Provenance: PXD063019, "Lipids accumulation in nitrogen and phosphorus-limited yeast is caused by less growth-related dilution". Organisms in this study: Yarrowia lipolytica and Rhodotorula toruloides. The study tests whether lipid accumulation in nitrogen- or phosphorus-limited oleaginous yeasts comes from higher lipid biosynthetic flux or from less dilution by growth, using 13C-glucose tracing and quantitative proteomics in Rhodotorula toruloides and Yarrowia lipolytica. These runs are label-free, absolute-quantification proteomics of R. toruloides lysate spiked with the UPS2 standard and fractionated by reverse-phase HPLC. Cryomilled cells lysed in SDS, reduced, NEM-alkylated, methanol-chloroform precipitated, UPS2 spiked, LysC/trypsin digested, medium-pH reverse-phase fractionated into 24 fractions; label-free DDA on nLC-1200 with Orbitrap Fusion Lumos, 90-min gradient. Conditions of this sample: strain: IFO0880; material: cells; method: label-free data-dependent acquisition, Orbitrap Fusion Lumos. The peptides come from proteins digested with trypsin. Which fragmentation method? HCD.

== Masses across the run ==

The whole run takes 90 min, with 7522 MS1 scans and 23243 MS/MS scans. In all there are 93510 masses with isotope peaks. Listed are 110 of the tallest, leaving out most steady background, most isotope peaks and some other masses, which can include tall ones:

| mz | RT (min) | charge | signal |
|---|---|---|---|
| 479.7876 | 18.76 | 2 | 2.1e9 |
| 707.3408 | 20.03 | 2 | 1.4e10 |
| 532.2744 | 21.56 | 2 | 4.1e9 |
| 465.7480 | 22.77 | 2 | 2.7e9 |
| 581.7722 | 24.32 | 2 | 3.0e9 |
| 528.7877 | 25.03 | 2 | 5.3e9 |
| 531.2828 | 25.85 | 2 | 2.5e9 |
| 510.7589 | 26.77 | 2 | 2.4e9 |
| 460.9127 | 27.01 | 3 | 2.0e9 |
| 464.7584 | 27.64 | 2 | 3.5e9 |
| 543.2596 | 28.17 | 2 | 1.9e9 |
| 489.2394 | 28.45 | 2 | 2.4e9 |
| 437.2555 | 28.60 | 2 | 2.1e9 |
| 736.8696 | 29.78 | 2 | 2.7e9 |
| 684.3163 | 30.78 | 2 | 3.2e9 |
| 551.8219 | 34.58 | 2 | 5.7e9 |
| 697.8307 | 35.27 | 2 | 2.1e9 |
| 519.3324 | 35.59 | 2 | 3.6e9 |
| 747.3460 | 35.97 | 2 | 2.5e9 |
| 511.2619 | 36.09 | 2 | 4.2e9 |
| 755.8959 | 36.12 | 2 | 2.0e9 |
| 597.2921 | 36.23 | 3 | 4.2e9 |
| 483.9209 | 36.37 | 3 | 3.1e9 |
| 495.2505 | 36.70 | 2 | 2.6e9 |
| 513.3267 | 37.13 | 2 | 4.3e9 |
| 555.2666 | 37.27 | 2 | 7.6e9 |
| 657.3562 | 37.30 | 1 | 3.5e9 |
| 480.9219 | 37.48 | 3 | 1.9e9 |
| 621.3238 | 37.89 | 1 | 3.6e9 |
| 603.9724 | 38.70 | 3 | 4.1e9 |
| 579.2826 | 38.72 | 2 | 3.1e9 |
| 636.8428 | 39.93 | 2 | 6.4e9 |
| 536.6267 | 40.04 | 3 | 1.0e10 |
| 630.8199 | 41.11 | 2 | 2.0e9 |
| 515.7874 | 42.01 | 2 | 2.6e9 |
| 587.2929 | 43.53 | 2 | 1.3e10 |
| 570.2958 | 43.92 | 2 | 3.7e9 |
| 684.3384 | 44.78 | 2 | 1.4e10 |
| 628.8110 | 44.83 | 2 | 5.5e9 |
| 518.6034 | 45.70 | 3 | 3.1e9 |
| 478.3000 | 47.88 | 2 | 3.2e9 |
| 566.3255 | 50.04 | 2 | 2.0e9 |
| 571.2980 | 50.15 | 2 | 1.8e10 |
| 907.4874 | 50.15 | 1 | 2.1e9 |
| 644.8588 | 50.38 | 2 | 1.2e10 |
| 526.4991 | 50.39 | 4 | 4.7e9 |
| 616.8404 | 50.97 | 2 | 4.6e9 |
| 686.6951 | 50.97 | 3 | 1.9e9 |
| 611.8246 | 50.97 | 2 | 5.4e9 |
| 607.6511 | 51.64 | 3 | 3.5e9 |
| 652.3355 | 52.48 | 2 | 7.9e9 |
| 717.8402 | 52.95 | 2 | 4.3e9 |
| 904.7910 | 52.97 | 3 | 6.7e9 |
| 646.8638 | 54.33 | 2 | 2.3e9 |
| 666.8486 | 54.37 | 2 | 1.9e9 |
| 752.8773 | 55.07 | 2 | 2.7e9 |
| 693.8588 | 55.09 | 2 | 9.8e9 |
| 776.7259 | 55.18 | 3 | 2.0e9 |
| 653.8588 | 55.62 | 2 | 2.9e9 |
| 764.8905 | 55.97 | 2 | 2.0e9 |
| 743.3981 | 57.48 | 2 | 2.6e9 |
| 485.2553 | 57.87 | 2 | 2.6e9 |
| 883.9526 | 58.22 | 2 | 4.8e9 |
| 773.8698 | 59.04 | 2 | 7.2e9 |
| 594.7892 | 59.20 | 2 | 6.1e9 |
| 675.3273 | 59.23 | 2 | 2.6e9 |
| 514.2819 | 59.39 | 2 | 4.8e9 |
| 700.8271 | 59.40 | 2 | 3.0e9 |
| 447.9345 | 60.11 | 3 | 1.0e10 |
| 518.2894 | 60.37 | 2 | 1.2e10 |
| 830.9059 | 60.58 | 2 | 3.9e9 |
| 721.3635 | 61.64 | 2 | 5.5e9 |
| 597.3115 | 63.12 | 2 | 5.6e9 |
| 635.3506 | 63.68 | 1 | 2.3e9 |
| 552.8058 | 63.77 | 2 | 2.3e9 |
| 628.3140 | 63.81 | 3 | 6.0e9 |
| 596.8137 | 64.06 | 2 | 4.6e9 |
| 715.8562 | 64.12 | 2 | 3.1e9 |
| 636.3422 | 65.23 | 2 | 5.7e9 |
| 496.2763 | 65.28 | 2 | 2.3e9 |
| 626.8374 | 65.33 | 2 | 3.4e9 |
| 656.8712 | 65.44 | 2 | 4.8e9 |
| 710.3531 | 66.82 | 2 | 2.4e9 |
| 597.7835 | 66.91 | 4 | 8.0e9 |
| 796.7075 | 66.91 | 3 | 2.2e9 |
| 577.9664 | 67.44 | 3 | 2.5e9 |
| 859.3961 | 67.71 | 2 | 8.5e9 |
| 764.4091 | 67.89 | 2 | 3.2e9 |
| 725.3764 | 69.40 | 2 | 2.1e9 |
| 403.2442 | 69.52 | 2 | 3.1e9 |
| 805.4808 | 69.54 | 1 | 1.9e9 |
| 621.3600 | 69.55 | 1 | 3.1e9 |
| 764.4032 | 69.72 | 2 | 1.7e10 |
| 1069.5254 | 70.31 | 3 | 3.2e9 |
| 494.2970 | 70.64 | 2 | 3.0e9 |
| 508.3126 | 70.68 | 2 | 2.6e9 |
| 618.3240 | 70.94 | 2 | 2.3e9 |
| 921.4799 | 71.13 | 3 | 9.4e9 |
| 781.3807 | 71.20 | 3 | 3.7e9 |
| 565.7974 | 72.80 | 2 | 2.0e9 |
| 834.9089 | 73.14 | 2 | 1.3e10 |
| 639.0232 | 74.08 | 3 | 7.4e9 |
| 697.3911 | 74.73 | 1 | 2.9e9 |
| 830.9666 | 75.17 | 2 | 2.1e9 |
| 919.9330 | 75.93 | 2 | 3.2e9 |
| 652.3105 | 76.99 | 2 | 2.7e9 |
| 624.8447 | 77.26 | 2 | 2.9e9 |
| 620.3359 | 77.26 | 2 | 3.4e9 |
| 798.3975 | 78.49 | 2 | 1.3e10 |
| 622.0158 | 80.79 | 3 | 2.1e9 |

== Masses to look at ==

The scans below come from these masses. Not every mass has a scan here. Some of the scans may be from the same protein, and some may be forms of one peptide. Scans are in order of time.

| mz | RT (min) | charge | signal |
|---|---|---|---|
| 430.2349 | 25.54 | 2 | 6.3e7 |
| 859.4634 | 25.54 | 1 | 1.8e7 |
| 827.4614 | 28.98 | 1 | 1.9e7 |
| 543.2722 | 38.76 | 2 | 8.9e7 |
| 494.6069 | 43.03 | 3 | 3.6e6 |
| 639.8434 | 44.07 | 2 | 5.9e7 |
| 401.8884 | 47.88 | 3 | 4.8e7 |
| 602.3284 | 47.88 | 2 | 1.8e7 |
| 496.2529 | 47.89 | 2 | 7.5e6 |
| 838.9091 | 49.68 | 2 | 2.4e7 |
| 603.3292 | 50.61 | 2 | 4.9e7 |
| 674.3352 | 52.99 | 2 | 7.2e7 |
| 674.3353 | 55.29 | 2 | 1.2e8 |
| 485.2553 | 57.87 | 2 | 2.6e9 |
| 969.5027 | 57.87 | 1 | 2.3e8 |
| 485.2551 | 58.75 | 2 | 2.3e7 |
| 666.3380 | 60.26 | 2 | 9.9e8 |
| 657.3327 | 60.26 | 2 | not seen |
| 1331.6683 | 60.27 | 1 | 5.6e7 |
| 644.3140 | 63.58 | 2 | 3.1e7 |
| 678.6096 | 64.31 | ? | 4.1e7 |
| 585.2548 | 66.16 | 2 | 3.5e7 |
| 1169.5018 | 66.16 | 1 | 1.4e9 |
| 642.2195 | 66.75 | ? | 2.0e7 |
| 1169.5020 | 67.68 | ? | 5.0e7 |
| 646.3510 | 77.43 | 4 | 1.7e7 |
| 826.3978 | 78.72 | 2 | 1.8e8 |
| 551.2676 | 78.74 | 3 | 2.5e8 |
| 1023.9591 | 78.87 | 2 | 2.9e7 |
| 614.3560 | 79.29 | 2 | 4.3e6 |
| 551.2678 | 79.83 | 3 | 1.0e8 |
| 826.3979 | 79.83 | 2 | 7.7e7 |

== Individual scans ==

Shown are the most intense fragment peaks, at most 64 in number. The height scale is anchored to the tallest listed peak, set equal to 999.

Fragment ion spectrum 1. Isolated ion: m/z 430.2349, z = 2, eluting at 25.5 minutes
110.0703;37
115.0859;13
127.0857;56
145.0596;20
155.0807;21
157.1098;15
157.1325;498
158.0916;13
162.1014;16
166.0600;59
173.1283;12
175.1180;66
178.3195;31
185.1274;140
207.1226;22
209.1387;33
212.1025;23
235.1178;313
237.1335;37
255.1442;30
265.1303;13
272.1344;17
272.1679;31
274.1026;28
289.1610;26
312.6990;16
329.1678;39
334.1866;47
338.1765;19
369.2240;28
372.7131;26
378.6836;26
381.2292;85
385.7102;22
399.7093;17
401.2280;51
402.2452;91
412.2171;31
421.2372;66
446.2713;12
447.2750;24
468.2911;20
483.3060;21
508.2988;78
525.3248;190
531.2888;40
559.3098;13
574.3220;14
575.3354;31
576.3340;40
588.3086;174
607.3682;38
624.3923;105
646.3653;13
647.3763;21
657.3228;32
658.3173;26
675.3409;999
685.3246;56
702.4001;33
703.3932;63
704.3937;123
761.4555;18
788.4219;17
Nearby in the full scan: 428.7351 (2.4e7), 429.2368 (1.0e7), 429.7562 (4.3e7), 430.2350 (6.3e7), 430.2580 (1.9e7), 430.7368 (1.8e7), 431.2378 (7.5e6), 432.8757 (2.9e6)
Annotated peaks: 145.06: internal SG; 157.11: y1-18; 157.13: a2; 158.09: y1-17; 175.12: y1; 185.13: b2; 272.13: y2-17; 274.10: internal SGE; 289.16: y2; 329.17: y6-18^2+; 338.18: y6^2+; 385.71: y7-18^2+; 402.25: y3; 421.24: p-18^2+; 531.29: y4; 588.31: y5; 657.32: y6-18; 658.32: y6-17; 675.34: y6; 788.42: y7
Call: ALSGELNR
Conf.: confident

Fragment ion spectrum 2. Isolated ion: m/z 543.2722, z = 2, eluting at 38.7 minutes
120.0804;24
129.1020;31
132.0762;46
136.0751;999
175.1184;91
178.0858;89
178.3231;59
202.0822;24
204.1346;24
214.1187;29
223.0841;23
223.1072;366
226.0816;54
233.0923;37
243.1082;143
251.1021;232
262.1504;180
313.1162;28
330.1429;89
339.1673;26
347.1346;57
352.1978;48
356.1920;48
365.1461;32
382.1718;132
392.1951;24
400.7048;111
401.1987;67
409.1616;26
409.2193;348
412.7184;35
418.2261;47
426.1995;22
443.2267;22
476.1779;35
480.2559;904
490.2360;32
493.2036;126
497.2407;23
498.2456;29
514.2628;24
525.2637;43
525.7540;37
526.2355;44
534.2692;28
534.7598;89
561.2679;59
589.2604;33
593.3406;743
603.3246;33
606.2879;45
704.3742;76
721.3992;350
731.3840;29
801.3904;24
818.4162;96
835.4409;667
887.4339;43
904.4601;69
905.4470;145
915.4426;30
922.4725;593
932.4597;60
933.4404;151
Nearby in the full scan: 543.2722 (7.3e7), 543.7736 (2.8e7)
Annotated peaks: 120.08: imm. F; 136.08: imm. Y; 175.12: y1; 202.08: internal SN; 223.11: a2; 233.09: b2-18; 243.11: internal NQ; 251.10: b2; 262.15: y2; 330.14: internal SNQ; 347.13: b3-18; 352.20: y6-18^2+; 356.19: internal NQL; 365.15: b3; 392.20: y3-17; 409.22: y3; 418.23: y7^2+; 443.23: internal SNQL; 476.18: b4-17; 480.26: y4; 493.20: b4; 534.27: p-18^2+; 534.76: p-17^2+; 589.26: b5-17; 593.34: y5; 606.29: b5; 704.37: y6-17; 721.40: y6; 818.42: y7-17; 835.44: y7; 904.46: y8-18; 905.45: y8-17; 922.47: y8
Call: YSNQLAFSR
Conf.: confident

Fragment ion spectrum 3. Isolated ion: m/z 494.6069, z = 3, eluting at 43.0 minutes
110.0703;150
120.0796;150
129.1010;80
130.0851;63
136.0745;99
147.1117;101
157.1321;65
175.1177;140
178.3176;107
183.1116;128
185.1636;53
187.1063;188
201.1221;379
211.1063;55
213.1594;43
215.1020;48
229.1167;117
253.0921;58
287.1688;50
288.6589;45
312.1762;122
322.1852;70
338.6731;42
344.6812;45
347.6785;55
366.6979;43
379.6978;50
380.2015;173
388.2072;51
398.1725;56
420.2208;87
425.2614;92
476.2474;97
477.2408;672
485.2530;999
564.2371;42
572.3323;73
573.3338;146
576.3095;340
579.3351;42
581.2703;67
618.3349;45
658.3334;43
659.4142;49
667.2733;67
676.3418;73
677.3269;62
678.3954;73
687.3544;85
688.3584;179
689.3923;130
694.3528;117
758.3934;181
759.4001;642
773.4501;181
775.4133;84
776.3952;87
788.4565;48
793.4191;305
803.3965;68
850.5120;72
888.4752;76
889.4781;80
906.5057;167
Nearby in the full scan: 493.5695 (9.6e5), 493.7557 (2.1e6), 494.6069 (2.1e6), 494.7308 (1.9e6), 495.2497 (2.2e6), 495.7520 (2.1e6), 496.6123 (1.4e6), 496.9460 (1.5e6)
Annotated peaks: 110.07: imm. H; 175.12: y1; 287.17: a3; 288.66: y6^2+; 338.67: b6-18^2+; 347.68: b6^2+; 388.21: b7-18^2+; 420.22: y4; 477.24: y5; 564.24: b5-17; 576.31: y6; 581.27: b5; 676.34: b6-18; 677.33: b6-17; 689.39: y7; 694.35: b6; 775.41: b7-18; 776.40: b7-17; 788.46: y8; 793.42: b7; 889.48: b8-17; 906.51: b8
Call: QSVHEIVLVGGSTR
Conf.: confident

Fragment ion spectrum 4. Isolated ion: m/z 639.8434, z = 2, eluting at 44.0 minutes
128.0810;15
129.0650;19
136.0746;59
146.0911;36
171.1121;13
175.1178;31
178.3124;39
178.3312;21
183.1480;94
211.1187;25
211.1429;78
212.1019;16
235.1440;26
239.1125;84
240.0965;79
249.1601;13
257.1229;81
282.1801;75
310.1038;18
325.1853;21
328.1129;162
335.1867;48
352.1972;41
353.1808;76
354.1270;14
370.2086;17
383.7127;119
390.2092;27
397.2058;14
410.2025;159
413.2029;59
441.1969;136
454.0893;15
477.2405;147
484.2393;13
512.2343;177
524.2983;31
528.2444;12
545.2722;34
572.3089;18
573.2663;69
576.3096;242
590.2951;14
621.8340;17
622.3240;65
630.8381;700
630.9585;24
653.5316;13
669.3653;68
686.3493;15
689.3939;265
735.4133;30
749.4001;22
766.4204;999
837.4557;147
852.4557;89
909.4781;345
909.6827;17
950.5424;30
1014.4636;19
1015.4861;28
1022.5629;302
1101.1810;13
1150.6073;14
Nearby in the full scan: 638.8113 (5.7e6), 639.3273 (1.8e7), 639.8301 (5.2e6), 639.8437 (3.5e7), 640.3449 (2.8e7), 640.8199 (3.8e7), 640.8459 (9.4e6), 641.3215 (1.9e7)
Annotated peaks: 129.07: internal GA; 136.07: imm. Y; 171.11: internal LG; 175.12: y1; 239.11: b2-18; 240.10: b2-17; 257.12: b2; 352.20: b3-18; 353.18: b3-17; 370.21: b3; 390.21: y4; 410.20: b4-17; 477.24: y5; 573.27: b5-17; 576.31: y6; 590.30: b5; 630.84: p-18^2+; 686.35: b6-17; 689.39: y7; 852.46: y8; 909.48: y9; 1022.56: y10
Call: QQLGYIVSSGAR
Conf.: confident
Probably co-isolated: DDPLAPPPNVSR (2+), giving 328.11: b3; 441.20: b4; 512.23: b5; 669.37: y6; 766.42: y7; 837.46: y8; 950.54: y9

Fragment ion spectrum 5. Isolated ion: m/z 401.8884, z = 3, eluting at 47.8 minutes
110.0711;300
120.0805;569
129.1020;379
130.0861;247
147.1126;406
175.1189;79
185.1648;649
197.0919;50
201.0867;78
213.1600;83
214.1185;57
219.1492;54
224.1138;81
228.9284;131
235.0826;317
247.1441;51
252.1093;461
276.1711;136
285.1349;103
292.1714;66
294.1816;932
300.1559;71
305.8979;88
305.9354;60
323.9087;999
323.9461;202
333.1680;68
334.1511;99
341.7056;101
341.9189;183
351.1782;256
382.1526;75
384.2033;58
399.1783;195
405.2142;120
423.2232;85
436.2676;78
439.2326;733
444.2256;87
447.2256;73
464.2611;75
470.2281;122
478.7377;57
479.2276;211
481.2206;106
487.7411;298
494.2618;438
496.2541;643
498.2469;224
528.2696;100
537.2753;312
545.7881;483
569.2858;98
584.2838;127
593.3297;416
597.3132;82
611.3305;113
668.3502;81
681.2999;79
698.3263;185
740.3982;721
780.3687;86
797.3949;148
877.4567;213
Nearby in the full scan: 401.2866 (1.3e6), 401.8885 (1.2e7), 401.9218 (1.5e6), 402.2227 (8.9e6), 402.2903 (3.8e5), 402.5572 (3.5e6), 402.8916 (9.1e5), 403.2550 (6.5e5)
Annotated peaks: 110.07: imm. H; 120.08: imm. F; 129.10: y1-18; 130.09: y1-17; 147.11: y1; 185.16: a2; 201.09: internal AE; 213.16: b2; 214.12: internal VN; 219.15: internal FV-28; 224.11: internal NH-28; 247.14: internal FV; 252.11: internal NH; 276.17: y2-18; 285.13: internal HF; 294.18: y2; 300.16: internal VAE; 351.18: internal VNH; 384.20: internal HFV; 399.18: internal NHF; 405.21: y3-18; 423.22: y3; 436.27: a4; 439.23: y7^2+; 447.23: b8-17^2+; 464.26: b4; 487.74: y8-17^2+; 494.26: y4; 496.25: y8^2+; 498.25: internal VNHF; 537.28: y9-17^2+; 545.79: y9^2+; 593.33: y5; 611.33: b5; 740.40: y6; 877.46: y7
Call: LVNHFVAEFK
Conf.: confident

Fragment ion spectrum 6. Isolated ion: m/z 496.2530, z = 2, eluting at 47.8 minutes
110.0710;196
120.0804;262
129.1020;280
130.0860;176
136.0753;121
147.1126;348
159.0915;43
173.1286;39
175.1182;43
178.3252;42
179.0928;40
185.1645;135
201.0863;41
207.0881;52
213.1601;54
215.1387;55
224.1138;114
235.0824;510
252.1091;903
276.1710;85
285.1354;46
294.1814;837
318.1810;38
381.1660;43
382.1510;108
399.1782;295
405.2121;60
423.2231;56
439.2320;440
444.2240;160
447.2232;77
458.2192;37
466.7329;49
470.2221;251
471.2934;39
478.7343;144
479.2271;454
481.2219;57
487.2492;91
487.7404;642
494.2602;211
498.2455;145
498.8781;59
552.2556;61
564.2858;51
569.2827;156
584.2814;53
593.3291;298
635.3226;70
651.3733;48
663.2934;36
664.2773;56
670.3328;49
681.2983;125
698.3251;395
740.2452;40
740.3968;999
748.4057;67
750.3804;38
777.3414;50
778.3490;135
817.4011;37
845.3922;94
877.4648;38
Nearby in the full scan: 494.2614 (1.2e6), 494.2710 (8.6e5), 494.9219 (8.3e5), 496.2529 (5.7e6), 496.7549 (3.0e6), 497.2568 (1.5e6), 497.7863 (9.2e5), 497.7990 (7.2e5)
Compared with scan 5, the neutral mass is about 212.15 Da lighter. The two peak together, so the shorter may have broken off the longer in the ion source. The peaks in common include that scan's y1, y2, y3, y4, y5, y6 and y7^2+. Moved by the same mass: that scan's b4 to 252.11 (b2 here), b5 to 399.18 (b3 here).
Annotated peaks: 110.07: imm. H; 120.08: imm. F; 129.10: y1-18; 130.09: y1-17; 147.11: y1; 201.09: internal AE; 224.11: a2; 235.08: b2-17; 252.11: b2; 276.17: y2-18; 285.14: internal HF; 294.18: y2; 318.18: internal FVA; 381.17: b3-18; 382.15: b3-17; 399.18: b3; 405.21: y3-18; 423.22: y3; 439.23: y7^2+; 447.22: internal FVAE; 481.22: b4-17; 487.25: p-18^2+; 487.74: p-17^2+; 494.26: y4; 498.25: b4; 552.26: b5-17; 569.28: b5; 593.33: y5; 670.33: a6; 681.30: b6-17; 698.33: b6; 740.40: y6; 817.40: a7; 845.39: b7
Call: NHFVAEFK
Conf.: confident

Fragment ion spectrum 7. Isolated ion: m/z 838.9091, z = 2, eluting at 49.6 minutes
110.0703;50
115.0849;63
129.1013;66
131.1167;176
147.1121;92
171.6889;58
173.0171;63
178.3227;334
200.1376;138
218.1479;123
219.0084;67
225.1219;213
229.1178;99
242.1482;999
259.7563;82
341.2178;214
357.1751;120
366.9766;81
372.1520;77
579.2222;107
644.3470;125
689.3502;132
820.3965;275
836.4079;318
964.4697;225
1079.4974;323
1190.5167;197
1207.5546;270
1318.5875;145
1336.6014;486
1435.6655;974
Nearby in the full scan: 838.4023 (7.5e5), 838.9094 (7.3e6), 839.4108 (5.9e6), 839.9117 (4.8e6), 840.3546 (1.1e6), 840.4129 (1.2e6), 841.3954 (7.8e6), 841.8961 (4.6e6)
Annotated peaks: 129.10: y1-18; 147.11: y1; 200.14: y2-18; 218.15: y2; 225.12: b2-17; 229.12: internal VE; 242.15: b2; 341.22: b3; 357.18: internal QVE; 372.15: internal QDQ; 689.35: y6; 836.41: y7; 964.47: y8; 1079.50: y9; 1190.52: y10-17; 1207.55: y10; 1318.59: y11-18; 1336.60: y11; 1435.67: y12
Call: IQVEQDQFNDELAK
Conf.: confident

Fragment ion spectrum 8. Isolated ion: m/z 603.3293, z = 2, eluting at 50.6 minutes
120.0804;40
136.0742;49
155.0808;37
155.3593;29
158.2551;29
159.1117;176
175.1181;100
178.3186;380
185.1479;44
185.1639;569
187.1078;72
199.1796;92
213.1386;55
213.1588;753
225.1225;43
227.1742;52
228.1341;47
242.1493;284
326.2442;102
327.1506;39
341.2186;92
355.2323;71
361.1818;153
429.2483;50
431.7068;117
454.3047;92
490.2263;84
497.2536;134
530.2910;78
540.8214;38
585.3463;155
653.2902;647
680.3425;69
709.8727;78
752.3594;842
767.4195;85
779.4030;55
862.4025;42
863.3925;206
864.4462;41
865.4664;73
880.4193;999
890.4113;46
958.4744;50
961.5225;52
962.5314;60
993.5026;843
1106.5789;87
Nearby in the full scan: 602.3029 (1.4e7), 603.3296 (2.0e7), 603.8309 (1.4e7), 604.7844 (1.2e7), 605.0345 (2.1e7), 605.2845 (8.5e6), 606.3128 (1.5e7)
Annotated peaks: 136.07: imm. Y; 175.12: y1; 185.16: a2; 199.18: internal LI-28; 213.16: b2; 227.17: internal LI; 228.13: internal QV; 242.15: internal IQ; 326.24: b3; 327.15: y5^2+; 341.22: internal IQV; 355.23: internal LIQ; 361.18: y3; 431.71: y7-18^2+; 454.30: b4; 490.23: y4; 497.25: y8^2+; 653.29: y5; 752.36: y6; 862.40: y7-18; 863.39: y7-17; 880.42: y7; 993.50: y8; 1106.58: y9
Call: VLIQVYEGER
Conf.: confident

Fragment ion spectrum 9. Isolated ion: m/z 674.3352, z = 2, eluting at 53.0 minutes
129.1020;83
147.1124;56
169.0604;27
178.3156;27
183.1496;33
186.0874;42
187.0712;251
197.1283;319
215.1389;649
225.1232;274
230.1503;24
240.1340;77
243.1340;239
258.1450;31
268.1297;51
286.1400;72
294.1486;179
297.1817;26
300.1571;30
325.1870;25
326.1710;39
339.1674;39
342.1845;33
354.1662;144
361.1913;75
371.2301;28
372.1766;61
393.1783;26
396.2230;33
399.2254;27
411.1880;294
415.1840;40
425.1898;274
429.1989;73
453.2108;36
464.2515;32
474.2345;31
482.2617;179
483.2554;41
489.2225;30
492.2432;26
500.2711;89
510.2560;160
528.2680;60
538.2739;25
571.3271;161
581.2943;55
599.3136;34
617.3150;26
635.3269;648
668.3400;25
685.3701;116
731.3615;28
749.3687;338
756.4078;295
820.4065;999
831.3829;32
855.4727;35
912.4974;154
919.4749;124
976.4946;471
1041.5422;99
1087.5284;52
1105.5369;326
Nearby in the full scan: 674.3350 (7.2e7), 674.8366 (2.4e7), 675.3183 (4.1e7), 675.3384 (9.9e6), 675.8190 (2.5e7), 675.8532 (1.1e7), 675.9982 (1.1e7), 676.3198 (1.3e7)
Annotated peaks: 129.10: y1-18; 147.11: y1; 169.06: internal EG-18; 186.09: internal AN; 187.07: internal EG; 215.14: a2; 225.12: b2-18; 230.15: y2-64; 243.13: b2; 268.13: internal EGV-18; 286.14: internal EGV; 294.15: y2; 300.16: internal LEG; 325.19: internal NPI; 342.18: internal PIM; 354.17: b3-18; 361.19: y3-64; 372.18: b3; 396.22: internal ANPI; 399.23: internal LEGV; 411.19: b4-18; 425.19: y3; 429.20: b4; 489.22: internal PIMM[Oxidation]; 500.27: a5; 510.26: b5-18; 528.27: b5; 538.27: y4; 571.33: y5-64; 581.29: b6-18; 635.33: y5; 685.37: y6-64; 749.37: y6; 756.41: y7-64; 820.41: y7; 855.47: y8-64; 912.50: y9-64; 919.47: y8; 976.49: y9; 1041.54: y10-64; 1087.53: y10-18; 1105.54: y10
Call: ELEGVANPIMM[Oxidation]K
Conf.: probable

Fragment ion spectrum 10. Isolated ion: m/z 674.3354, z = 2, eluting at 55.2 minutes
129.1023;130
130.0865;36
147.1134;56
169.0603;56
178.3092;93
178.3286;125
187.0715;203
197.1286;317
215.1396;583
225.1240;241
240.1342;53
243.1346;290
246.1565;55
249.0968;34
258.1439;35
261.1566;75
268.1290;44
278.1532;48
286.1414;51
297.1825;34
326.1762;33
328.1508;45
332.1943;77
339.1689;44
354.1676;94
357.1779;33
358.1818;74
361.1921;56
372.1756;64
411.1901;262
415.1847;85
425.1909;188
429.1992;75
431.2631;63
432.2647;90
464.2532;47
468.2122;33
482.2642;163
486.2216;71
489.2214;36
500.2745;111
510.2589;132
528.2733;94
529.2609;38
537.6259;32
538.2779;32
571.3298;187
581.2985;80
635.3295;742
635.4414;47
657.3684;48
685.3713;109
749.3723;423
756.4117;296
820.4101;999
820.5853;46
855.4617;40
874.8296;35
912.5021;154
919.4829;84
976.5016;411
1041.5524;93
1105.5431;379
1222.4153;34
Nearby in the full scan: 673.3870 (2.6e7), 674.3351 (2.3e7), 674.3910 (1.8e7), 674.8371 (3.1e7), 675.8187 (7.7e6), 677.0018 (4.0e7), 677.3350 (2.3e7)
The same precursor as scan 9, but 2 min later. A modification may sit on another residue here, which would move the fragments between the two sites. Recurring here: scan 9's y3, y4, y5, y6, y7, y8, y9 and y10.
Annotated peaks: 129.10: y1-18; 130.09: y1-17; 147.11: y1; 169.06: internal EG-18; 187.07: internal EG; 215.14: a2; 225.12: b2-18; 243.13: b2; 268.13: internal EGV-18; 278.15: y2; 286.14: internal EGV; 354.17: b3-18; 357.18: internal EGVA; 358.18: internal PIM[Oxidation]; 361.19: y3-64; 372.18: b3; 411.19: b4-18; 425.19: y3; 429.20: b4; 489.22: internal PIM[Oxidation]M; 500.27: a5; 510.26: b5-18; 528.27: b5; 538.28: y4; 571.33: y5-64; 581.30: b6-18; 635.33: y5; 685.37: y6-64; 749.37: y6; 756.41: y7-64; 820.41: y7; 912.50: y9-64; 919.48: y8; 976.50: y9; 1041.55: y10-64; 1105.54: y10
Call: ELEGVANPIM[Oxidation]MK
Conf.: probable
Runners-up: ELEGVANPIMM[Oxidation]K (unlikely)
The peaks do not settle the modification site.

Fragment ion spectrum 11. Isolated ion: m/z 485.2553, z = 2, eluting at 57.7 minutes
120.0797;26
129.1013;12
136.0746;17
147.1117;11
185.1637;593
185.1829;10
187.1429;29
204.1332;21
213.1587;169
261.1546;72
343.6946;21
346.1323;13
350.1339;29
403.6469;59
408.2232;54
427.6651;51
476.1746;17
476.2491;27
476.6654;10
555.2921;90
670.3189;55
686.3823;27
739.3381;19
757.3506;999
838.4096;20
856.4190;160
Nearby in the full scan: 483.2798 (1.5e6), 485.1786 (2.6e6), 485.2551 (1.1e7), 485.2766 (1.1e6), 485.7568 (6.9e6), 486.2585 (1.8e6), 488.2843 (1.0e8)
Annotated peaks: 120.08: imm. F; 129.10: y1-18; 147.11: y1; 185.16: a2; 204.13: y2; 213.16: b2; 261.15: y3; 350.13: internal SDF; 408.22: y4; 476.25: p-18^2+; 555.29: y5; 670.32: y6; 739.34: y7-18; 757.35: y7; 838.41: y8-18; 856.42: y8
Call: LVSDFFGGK
Conf.: confident

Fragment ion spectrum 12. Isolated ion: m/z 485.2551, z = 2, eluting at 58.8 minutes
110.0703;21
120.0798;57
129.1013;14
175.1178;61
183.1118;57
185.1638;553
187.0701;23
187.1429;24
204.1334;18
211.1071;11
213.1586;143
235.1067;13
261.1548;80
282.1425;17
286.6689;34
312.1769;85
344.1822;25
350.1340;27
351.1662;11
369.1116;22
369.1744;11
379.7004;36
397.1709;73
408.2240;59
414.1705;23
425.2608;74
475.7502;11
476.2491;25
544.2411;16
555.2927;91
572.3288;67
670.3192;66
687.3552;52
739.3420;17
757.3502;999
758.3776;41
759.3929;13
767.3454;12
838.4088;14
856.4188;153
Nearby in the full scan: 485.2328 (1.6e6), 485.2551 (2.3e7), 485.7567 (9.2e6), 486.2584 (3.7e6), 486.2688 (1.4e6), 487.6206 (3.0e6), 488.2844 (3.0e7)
Same precursor as scan 11. The peaks in common include that scan's b2, y2, y3, y4, y5, y6, y7 and y8.
Annotated peaks: 120.08: imm. F; 129.10: y1-18; 185.16: a2; 204.13: y2; 213.16: b2; 261.15: y3; 350.13: internal SDF; 408.22: y4; 476.25: p-18^2+; 555.29: y5; 670.32: y6; 739.34: y7-18; 757.35: y7; 838.41: y8-18; 856.42: y8
Call: LVSDFFGGK
Conf.: confident

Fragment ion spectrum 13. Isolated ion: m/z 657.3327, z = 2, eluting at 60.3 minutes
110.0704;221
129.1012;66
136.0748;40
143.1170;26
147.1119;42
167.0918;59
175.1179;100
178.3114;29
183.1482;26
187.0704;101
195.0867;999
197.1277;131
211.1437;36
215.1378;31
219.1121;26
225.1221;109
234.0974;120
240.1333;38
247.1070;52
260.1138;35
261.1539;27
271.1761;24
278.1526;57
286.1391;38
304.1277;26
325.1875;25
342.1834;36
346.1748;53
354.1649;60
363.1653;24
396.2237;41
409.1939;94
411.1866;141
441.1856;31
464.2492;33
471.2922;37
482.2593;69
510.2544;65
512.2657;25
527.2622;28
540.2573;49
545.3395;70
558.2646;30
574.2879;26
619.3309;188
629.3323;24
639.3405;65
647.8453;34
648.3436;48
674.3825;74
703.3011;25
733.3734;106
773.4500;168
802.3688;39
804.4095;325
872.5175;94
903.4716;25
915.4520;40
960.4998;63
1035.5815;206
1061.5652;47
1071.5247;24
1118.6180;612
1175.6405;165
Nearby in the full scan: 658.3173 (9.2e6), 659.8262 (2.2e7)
Annotated peaks: 129.10: y1-18; 147.11: y1; 197.13: a2; 225.12: b2; 278.15: y2; 286.14: internal EGV; 325.19: internal NPI; 342.18: internal PIM; 354.16: b3; 396.22: internal ANPI; 409.19: y3; 411.19: b4; 482.26: a5; 510.25: b5; 619.33: y5; 733.37: y6; 804.41: y7; 903.47: y8; 960.50: y9; 1071.52: y10-18
Call: E[Dehydrated]LEGVANPIMMK
Conf.: possible
Runners-up: ELE[Dehydrated]GVANPIMMK (possible)
The peaks do not settle the modification site.

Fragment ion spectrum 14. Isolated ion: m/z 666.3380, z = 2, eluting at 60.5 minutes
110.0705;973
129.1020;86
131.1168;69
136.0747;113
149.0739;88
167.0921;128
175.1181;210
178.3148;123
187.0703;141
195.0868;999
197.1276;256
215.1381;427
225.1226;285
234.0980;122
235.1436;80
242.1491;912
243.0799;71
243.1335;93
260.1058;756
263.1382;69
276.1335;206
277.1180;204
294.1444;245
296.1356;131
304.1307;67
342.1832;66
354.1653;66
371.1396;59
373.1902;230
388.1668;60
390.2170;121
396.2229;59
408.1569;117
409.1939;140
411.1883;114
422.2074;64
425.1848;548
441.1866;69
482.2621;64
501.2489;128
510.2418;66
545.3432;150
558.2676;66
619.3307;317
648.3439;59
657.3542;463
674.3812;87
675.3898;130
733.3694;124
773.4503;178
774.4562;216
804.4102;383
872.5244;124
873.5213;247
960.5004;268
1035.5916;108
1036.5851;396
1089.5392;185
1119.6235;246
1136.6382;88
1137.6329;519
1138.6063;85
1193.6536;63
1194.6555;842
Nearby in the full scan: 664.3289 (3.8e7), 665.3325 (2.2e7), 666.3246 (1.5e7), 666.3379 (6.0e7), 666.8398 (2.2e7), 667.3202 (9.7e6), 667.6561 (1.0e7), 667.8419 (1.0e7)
Relative to scan 9, the neutral mass is about 15.99 Da lighter. The peaks in common include that scan's b2. Shifted by that mass: that scan's y3 to 409.19, y5 to 619.33, y6 to 733.37, y7 to 804.41, y9 to 960.50.
Annotated peaks: 129.10: y1-18; 215.14: a2; 225.12: b2-18; 243.13: b2; 354.17: b3-18; 409.19: y3; 411.19: b4-18; 619.33: y5; 733.37: y6; 804.41: y7; 960.50: y9; 1089.54: y10
Call: ELEGVANPIMMK
Conf.: confident

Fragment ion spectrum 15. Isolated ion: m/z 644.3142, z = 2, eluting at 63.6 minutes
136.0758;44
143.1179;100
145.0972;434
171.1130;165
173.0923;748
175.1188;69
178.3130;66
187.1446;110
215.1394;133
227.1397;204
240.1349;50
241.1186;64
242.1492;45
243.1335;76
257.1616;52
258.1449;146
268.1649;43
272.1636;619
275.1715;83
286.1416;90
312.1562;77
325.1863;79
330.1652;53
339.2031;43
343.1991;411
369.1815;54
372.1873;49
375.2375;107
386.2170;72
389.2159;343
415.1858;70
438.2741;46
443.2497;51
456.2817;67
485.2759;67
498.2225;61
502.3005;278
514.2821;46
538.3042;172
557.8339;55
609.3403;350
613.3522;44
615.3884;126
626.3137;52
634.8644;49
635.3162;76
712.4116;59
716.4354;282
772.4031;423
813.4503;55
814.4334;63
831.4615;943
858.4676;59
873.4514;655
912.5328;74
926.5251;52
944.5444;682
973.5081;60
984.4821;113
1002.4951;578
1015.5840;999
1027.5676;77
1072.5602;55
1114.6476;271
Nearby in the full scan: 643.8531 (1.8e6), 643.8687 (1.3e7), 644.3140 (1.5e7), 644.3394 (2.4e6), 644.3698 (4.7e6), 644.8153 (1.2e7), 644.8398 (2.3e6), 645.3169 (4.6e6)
Annotated peaks: 136.08: imm. Y; 175.12: y1; 258.14: a3; 286.14: b3; 375.24: y3; 415.19: b4; 498.22: b5-18; 538.30: y4; 609.34: y5; 635.32: p-18^2+; 772.40: y6; 873.45: y7; 984.48: y8-18; 1002.50: y8
Call: N[Deamidated]GLETYAYSLR
Conf.: confident

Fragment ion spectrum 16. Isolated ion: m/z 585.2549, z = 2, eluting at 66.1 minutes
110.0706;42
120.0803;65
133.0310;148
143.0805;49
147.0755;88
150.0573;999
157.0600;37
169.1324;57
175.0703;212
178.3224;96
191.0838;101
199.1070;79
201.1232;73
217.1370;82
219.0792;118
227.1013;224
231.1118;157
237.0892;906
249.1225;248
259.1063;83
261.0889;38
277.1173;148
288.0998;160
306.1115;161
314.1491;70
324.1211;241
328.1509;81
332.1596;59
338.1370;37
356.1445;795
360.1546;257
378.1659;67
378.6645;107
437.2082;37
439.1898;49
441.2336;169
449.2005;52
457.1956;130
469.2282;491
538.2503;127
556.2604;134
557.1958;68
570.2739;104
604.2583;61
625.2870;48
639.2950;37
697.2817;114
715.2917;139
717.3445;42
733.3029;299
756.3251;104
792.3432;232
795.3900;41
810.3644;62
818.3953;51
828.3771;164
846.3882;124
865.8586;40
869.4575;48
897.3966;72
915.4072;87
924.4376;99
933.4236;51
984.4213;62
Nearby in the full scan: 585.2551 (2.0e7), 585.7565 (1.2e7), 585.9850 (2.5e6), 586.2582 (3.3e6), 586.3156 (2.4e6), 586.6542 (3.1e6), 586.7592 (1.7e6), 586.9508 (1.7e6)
Annotated peaks: 120.08: imm. F; 147.08: internal SS-28; 150.06: y1; 157.06: internal SS-18; 175.07: internal SS; 199.11: internal TP; 201.12: internal IS; 219.08: y2-18; 227.10: internal PE; 237.09: y2; 249.12: a2; 259.11: b2-18; 277.12: b2; 306.11: y3-18; 324.12: y3; 328.15: internal TPE; 338.14: internal PEE-18; 356.14: internal PEE; 360.15: b3-18; 378.17: b3; 437.21: y4; 457.20: internal TPEE; 469.23: internal PEEI; 556.26: internal PEEIS; 604.26: b5; 715.29: b6-18; 733.30: b6; 792.34: y7; 818.40: a7; 828.38: b7-18; 846.39: b7; 915.41: b8-18; 933.42: b8
Call: EFTPEEISSM
Conf.: confident

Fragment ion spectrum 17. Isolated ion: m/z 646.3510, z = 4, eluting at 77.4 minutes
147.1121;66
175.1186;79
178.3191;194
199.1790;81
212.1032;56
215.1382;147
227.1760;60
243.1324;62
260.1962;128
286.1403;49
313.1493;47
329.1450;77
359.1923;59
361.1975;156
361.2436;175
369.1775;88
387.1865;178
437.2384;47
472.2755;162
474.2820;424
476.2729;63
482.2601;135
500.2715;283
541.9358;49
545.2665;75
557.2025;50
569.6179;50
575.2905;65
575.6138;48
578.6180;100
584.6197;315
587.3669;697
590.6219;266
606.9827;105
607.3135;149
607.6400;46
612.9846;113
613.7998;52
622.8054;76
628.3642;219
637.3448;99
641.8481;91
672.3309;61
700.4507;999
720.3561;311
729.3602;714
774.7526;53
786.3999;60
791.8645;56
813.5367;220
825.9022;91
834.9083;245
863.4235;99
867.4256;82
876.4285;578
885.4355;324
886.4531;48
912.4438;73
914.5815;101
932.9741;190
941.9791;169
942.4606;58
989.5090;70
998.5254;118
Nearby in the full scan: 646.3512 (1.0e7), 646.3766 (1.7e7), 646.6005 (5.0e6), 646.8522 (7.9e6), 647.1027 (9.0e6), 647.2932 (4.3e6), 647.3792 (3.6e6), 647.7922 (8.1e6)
Annotated peaks: 175.12: y1; 199.18: internal II-28; 212.10: internal NP; 215.14: a2; 227.18: internal II; 243.13: b2; 313.15: internal PNT; 329.15: internal DVN; 361.20: y2; 474.28: y3; 587.37: y4; 590.62: b15^3+; 613.80: b10-18^2+; 622.81: b10^2+; 641.85: p-18^4+; 672.33: b11^2+; 700.45: y5; 720.36: b12-18^2+; 729.36: b12^2+; 813.54: y6; 825.90: b14-18^2+; 834.91: b14^2+; 876.43: b15-18^2+; 885.44: b15^2+; 914.58: y7; 932.97: b16-18^2+; 941.98: b16^2+; 989.51: b17-18^2+; 998.53: b17^2+
Call: EIIEHVHRDDVNPNTLLLLWR
Conf.: confident

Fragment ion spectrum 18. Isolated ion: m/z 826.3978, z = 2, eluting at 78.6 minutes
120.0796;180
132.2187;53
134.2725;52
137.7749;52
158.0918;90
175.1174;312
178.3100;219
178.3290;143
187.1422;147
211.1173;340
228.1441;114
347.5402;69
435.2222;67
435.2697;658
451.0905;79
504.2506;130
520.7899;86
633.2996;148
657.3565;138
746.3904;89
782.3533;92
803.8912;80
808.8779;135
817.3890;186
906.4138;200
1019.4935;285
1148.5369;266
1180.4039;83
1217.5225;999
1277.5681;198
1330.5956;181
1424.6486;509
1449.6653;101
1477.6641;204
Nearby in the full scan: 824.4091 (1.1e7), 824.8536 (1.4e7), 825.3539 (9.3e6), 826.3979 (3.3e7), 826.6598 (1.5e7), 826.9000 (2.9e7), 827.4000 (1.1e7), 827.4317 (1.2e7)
Annotated peaks: 120.08: imm. F; 158.09: y1-17; 175.12: y1; 211.12: b2-17; 228.14: b2; 435.27: y3; 504.25: b4; 633.30: b5; 746.39: b6; 782.35: y11-17^2+; 817.39: p-18^2+; 906.41: y6; 1019.49: y7; 1148.54: y8; 1217.52: b9; 1277.57: y9; 1330.60: b10; 1424.65: y10; 1477.66: b11
Call: ARFEELC[Nethylmaleimide]QDLFR
Conf.: confident

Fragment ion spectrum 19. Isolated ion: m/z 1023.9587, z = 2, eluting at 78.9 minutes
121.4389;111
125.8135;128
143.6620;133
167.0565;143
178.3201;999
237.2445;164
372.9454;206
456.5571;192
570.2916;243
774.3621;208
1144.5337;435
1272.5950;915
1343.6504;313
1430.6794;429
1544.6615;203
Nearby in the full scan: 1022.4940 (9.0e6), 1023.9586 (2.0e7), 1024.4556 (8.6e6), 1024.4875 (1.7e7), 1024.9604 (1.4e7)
Annotated peaks: 570.29: y4; 1144.53: y11; 1272.60: y13; 1343.65: y14; 1430.68: y15; 1544.66: y16-17
Call: GWANGMSAGAGNGAAGFEFFK
Conf.: probable

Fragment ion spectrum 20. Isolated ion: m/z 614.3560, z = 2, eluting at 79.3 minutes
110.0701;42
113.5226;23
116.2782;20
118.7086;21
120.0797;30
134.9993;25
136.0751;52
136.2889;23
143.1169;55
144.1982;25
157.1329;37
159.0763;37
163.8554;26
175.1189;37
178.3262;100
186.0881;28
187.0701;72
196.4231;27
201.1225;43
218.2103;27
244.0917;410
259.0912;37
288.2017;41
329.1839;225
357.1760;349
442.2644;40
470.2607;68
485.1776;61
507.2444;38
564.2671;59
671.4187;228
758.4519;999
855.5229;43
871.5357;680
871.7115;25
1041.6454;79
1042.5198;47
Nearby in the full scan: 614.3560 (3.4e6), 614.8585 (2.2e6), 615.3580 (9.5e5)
Annotated peaks: 159.08: a2; 175.12: y1; 187.07: b2; 201.12: internal IS; 244.09: b3; 288.20: y2; 329.18: a4; 357.18: b4; 442.26: a5; 470.26: b5; 671.42: y6; 758.45: y7; 871.54: y8; 1041.65: y10
Call: DAGLISGLNVLR
Conf.: confident

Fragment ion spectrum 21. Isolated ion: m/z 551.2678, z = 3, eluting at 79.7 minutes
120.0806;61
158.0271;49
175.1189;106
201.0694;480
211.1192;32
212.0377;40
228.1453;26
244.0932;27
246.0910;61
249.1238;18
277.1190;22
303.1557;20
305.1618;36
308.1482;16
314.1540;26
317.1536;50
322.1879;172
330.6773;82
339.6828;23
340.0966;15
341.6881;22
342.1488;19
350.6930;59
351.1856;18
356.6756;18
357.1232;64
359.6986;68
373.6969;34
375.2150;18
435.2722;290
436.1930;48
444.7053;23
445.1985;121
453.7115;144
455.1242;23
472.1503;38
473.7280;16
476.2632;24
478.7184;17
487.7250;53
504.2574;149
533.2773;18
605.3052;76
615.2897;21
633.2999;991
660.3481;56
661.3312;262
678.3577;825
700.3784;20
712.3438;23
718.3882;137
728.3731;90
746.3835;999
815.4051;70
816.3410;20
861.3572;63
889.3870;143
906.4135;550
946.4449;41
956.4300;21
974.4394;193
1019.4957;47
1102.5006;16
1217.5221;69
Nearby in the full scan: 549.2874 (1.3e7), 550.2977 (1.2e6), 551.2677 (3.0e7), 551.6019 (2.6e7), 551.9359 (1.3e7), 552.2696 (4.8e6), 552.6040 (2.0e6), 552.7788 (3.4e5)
The same neutral mass as scan 18, in a different charge state. Shared peaks include that scan's b4, b5, b6, b9, y1, y3, y6 and y7.
Annotated peaks: 120.08: imm. F; 175.12: y1; 211.12: b2-17; 228.15: b2; 244.09: internal QD; 249.12: internal FE-28; 277.12: internal FE; 305.16: y2-17; 308.15: b5-18^2+; 314.15: internal LC[Nethylmaleimide]-28; 317.15: b5^2+; 322.19: y2; 330.68: y5-18^2+; 339.68: y5^2+; 342.15: internal LC[Nethylmaleimide]; 357.12: internal C[Nethylmaleimide]Q; 373.70: b6^2+; 375.22: b3; 435.27: y3; 444.71: y6-18^2+; 445.20: y6-17^2+; 453.71: y6^2+; 472.15: internal C[Nethylmaleimide]QD; 476.26: a4; 478.72: b7-18^2+; 487.73: b7^2+; 504.26: b4; 533.28: y4-17; 605.31: a5; 615.29: b5-18; 633.30: b5; 660.35: y5-18; 661.33: y5-17; 678.36: y5; 718.39: a6; 728.37: b6-18; 746.38: b6; 889.39: y6-17; 906.41: y6; 946.44: a7; 956.43: b7-18; 974.44: b7; 1019.50: y7; 1102.50: b8; 1217.52: b9
Call: ARFEELC[Nethylmaleimide]QDLFR
Conf.: confident

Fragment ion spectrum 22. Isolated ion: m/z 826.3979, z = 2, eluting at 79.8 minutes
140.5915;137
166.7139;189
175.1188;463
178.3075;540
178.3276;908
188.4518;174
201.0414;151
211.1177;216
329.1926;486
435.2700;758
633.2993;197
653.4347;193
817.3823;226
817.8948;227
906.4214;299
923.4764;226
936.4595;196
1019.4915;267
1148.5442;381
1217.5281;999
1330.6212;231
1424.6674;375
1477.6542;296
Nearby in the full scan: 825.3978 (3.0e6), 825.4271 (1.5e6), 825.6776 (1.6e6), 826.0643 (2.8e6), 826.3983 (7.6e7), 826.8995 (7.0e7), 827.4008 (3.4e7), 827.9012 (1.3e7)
Same precursor as scan 18. Recurring here: scan 18's b10, b11, y1, y3, y6, y7, y8 and y10.
Annotated peaks: 175.12: y1; 211.12: b2-17; 435.27: y3; 633.30: b5; 817.38: p-18^2+; 817.89: p-17^2+; 906.42: y6; 1019.49: y7; 1148.54: y8; 1217.53: b9; 1330.62: b10; 1424.67: y10; 1477.65: b11
Call: ARFEELC[Nethylmaleimide]QDLFR
Conf.: confident

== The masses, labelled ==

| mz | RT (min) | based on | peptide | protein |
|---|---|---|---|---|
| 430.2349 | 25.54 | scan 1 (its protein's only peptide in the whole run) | ALSGELNR | Proteophosphoglycan ppg4 (A0A0K3CQK7) (rests on one peptide) |
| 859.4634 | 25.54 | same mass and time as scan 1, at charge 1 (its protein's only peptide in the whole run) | ALSGELNR | Proteophosphoglycan ppg4 (A0A0K3CQK7) (rests on one peptide) |
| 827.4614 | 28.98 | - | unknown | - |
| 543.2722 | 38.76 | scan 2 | YSNQLAFSR | Aspartyl proteinase (A0A2T0A1H4) |
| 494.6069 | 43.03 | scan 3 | QSVHEIVLVGGSTR | Heat shock protein 70 family (A0A2T0A1H5) |
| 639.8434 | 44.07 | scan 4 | QQLGYIVSSGAR | BY PROTMAP: gi|472587935|gb|EMS25431.1| a-pheromone processing metallopeptidase ste23 [Rhodosporidium toruloides NP11] gi|647401563|emb|CDR47887.1| RHTO0S15e03290g1_1 [Rhodosporidium toruloides] (A0A0K3CI19) |
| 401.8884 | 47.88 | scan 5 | LVNHFVAEFK | Heat shock protein 70 family (A0A2T0A1H5) |
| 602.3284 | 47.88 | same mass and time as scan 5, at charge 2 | LVNHFVAEFK | Heat shock protein 70 family (A0A2T0A1H5) |
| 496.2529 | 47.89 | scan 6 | NHFVAEFK | Heat shock protein 70 family (A0A2T0A1H5) |
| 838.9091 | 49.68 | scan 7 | IQVEQDQFNDELAK | Aspartyl proteinase (A0A2T0A1H4) |
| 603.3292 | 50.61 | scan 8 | VLIQVYEGER | Heat shock protein 70 family (A0A2T0A1H5) |
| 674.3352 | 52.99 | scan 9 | ELEGVANPIMM[Oxidation]K | Heat shock protein 70 family (A0A2T0A1H5) |
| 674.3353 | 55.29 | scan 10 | ELEGVANPIM[Oxidation]MK (site uncertain) | Heat shock protein 70 family (A0A2T0A1H5) |
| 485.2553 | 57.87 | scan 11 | LVSDFFGGK | Heat shock protein 70 family (A0A2T0A1H5) |
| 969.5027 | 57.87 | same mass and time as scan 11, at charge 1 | LVSDFFGGK | Heat shock protein 70 family (A0A2T0A1H5) |
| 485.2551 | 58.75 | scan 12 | LVSDFFGGK | Heat shock protein 70 family (A0A2T0A1H5) |
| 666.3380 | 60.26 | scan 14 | ELEGVANPIMMK | Heat shock protein 70 family (A0A2T0A1H5) |
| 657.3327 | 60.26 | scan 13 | E[Dehydrated]LEGVANPIMMK (site uncertain) | Heat shock protein 70 family (A0A2T0A1H5) |
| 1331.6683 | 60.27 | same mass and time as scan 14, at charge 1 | ELEGVANPIMMK | Heat shock protein 70 family (A0A2T0A1H5) |
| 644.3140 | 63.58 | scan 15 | N[Deamidated]GLETYAYSLR | Heat shock protein 70 family (A0A2T0A1H5) |
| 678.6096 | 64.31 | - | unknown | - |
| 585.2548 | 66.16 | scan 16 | EFTPEEISSM | Heat shock protein 70 family (A0A2T0A1H5) |
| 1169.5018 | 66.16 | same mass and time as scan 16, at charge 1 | EFTPEEISSM | Heat shock protein 70 family (A0A2T0A1H5) |
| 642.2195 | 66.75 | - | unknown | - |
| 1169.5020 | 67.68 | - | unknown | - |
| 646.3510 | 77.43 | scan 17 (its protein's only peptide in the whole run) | EIIEHVHRDDVNPNTLLLLWR | BY PROTMAP: gi|472583343|gb|EMS20986.1| Glutathione S-transferase [Rhodosporidium toruloides NP11] gi|647401746|emb|CDR48101.1| RHTO0S16e01266g1_1 [Rhodosporidium toruloides] (A0A0K3CDI5) (rests on one peptide) |
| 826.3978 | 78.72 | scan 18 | ARFEELC[Nethylmaleimide]QDLFR | Heat shock protein 70 family (A0A2T0A1H5) |
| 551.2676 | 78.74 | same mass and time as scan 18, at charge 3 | ARFEELC[Nethylmaleimide]QDLFR | Heat shock protein 70 family (A0A2T0A1H5) |
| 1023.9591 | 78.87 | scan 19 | GWANGMSAGAGNGAAGFEFFK | BY PROTMAP: gi|472587935|gb|EMS25431.1| a-pheromone processing metallopeptidase ste23 [Rhodosporidium toruloides NP11] gi|647401563|emb|CDR47887.1| RHTO0S15e03290g1_1 [Rhodosporidium toruloides] (A0A0K3CI19) |
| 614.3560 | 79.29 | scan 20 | DAGLISGLNVLR | Heat shock protein 70 family (A0A2T0A1H5) |
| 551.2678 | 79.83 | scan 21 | ARFEELC[Nethylmaleimide]QDLFR | Heat shock protein 70 family (A0A2T0A1H5) |
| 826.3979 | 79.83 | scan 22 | ARFEELC[Nethylmaleimide]QDLFR | Heat shock protein 70 family (A0A2T0A1H5) |

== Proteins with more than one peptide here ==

- Scans 2 and 7: 2 peptides of Aspartyl proteinase (AAT19DRAFT_9950, A0A2T0A1H4). These scans cover residues 54-62 and 75-88 of its 413 residues.
- Scans 3, 5, 6, 8, 9, 10, 11, 12, 13, 14, 15, 16, 18, 20, 21 and 22: 10 peptides of Heat shock protein 70 family (AAT19DRAFT_9983, A0A2T0A1H5). These scans cover residues 112-121, 159-170, 236-245, 299-310, 328-341, 348-356, 437-446, 539-549 and 596-607 of its 663 residues.
- Scans 4 and 19: 2 peptides of BY PROTMAP: gi|472587935|gb|EMS25431.1| a-pheromone processing metallopeptidase ste23 [Rhodosporidium toruloides NP11] gi|647401563|emb|CDR47887.1| RHTO0S15e03290g1_1 [Rhodosporidium toruloides] (FGENESH: predicted gene_7.401, A0A0K3CI19). These scans cover residues 410-430 and 886-897 of its 1130 residues.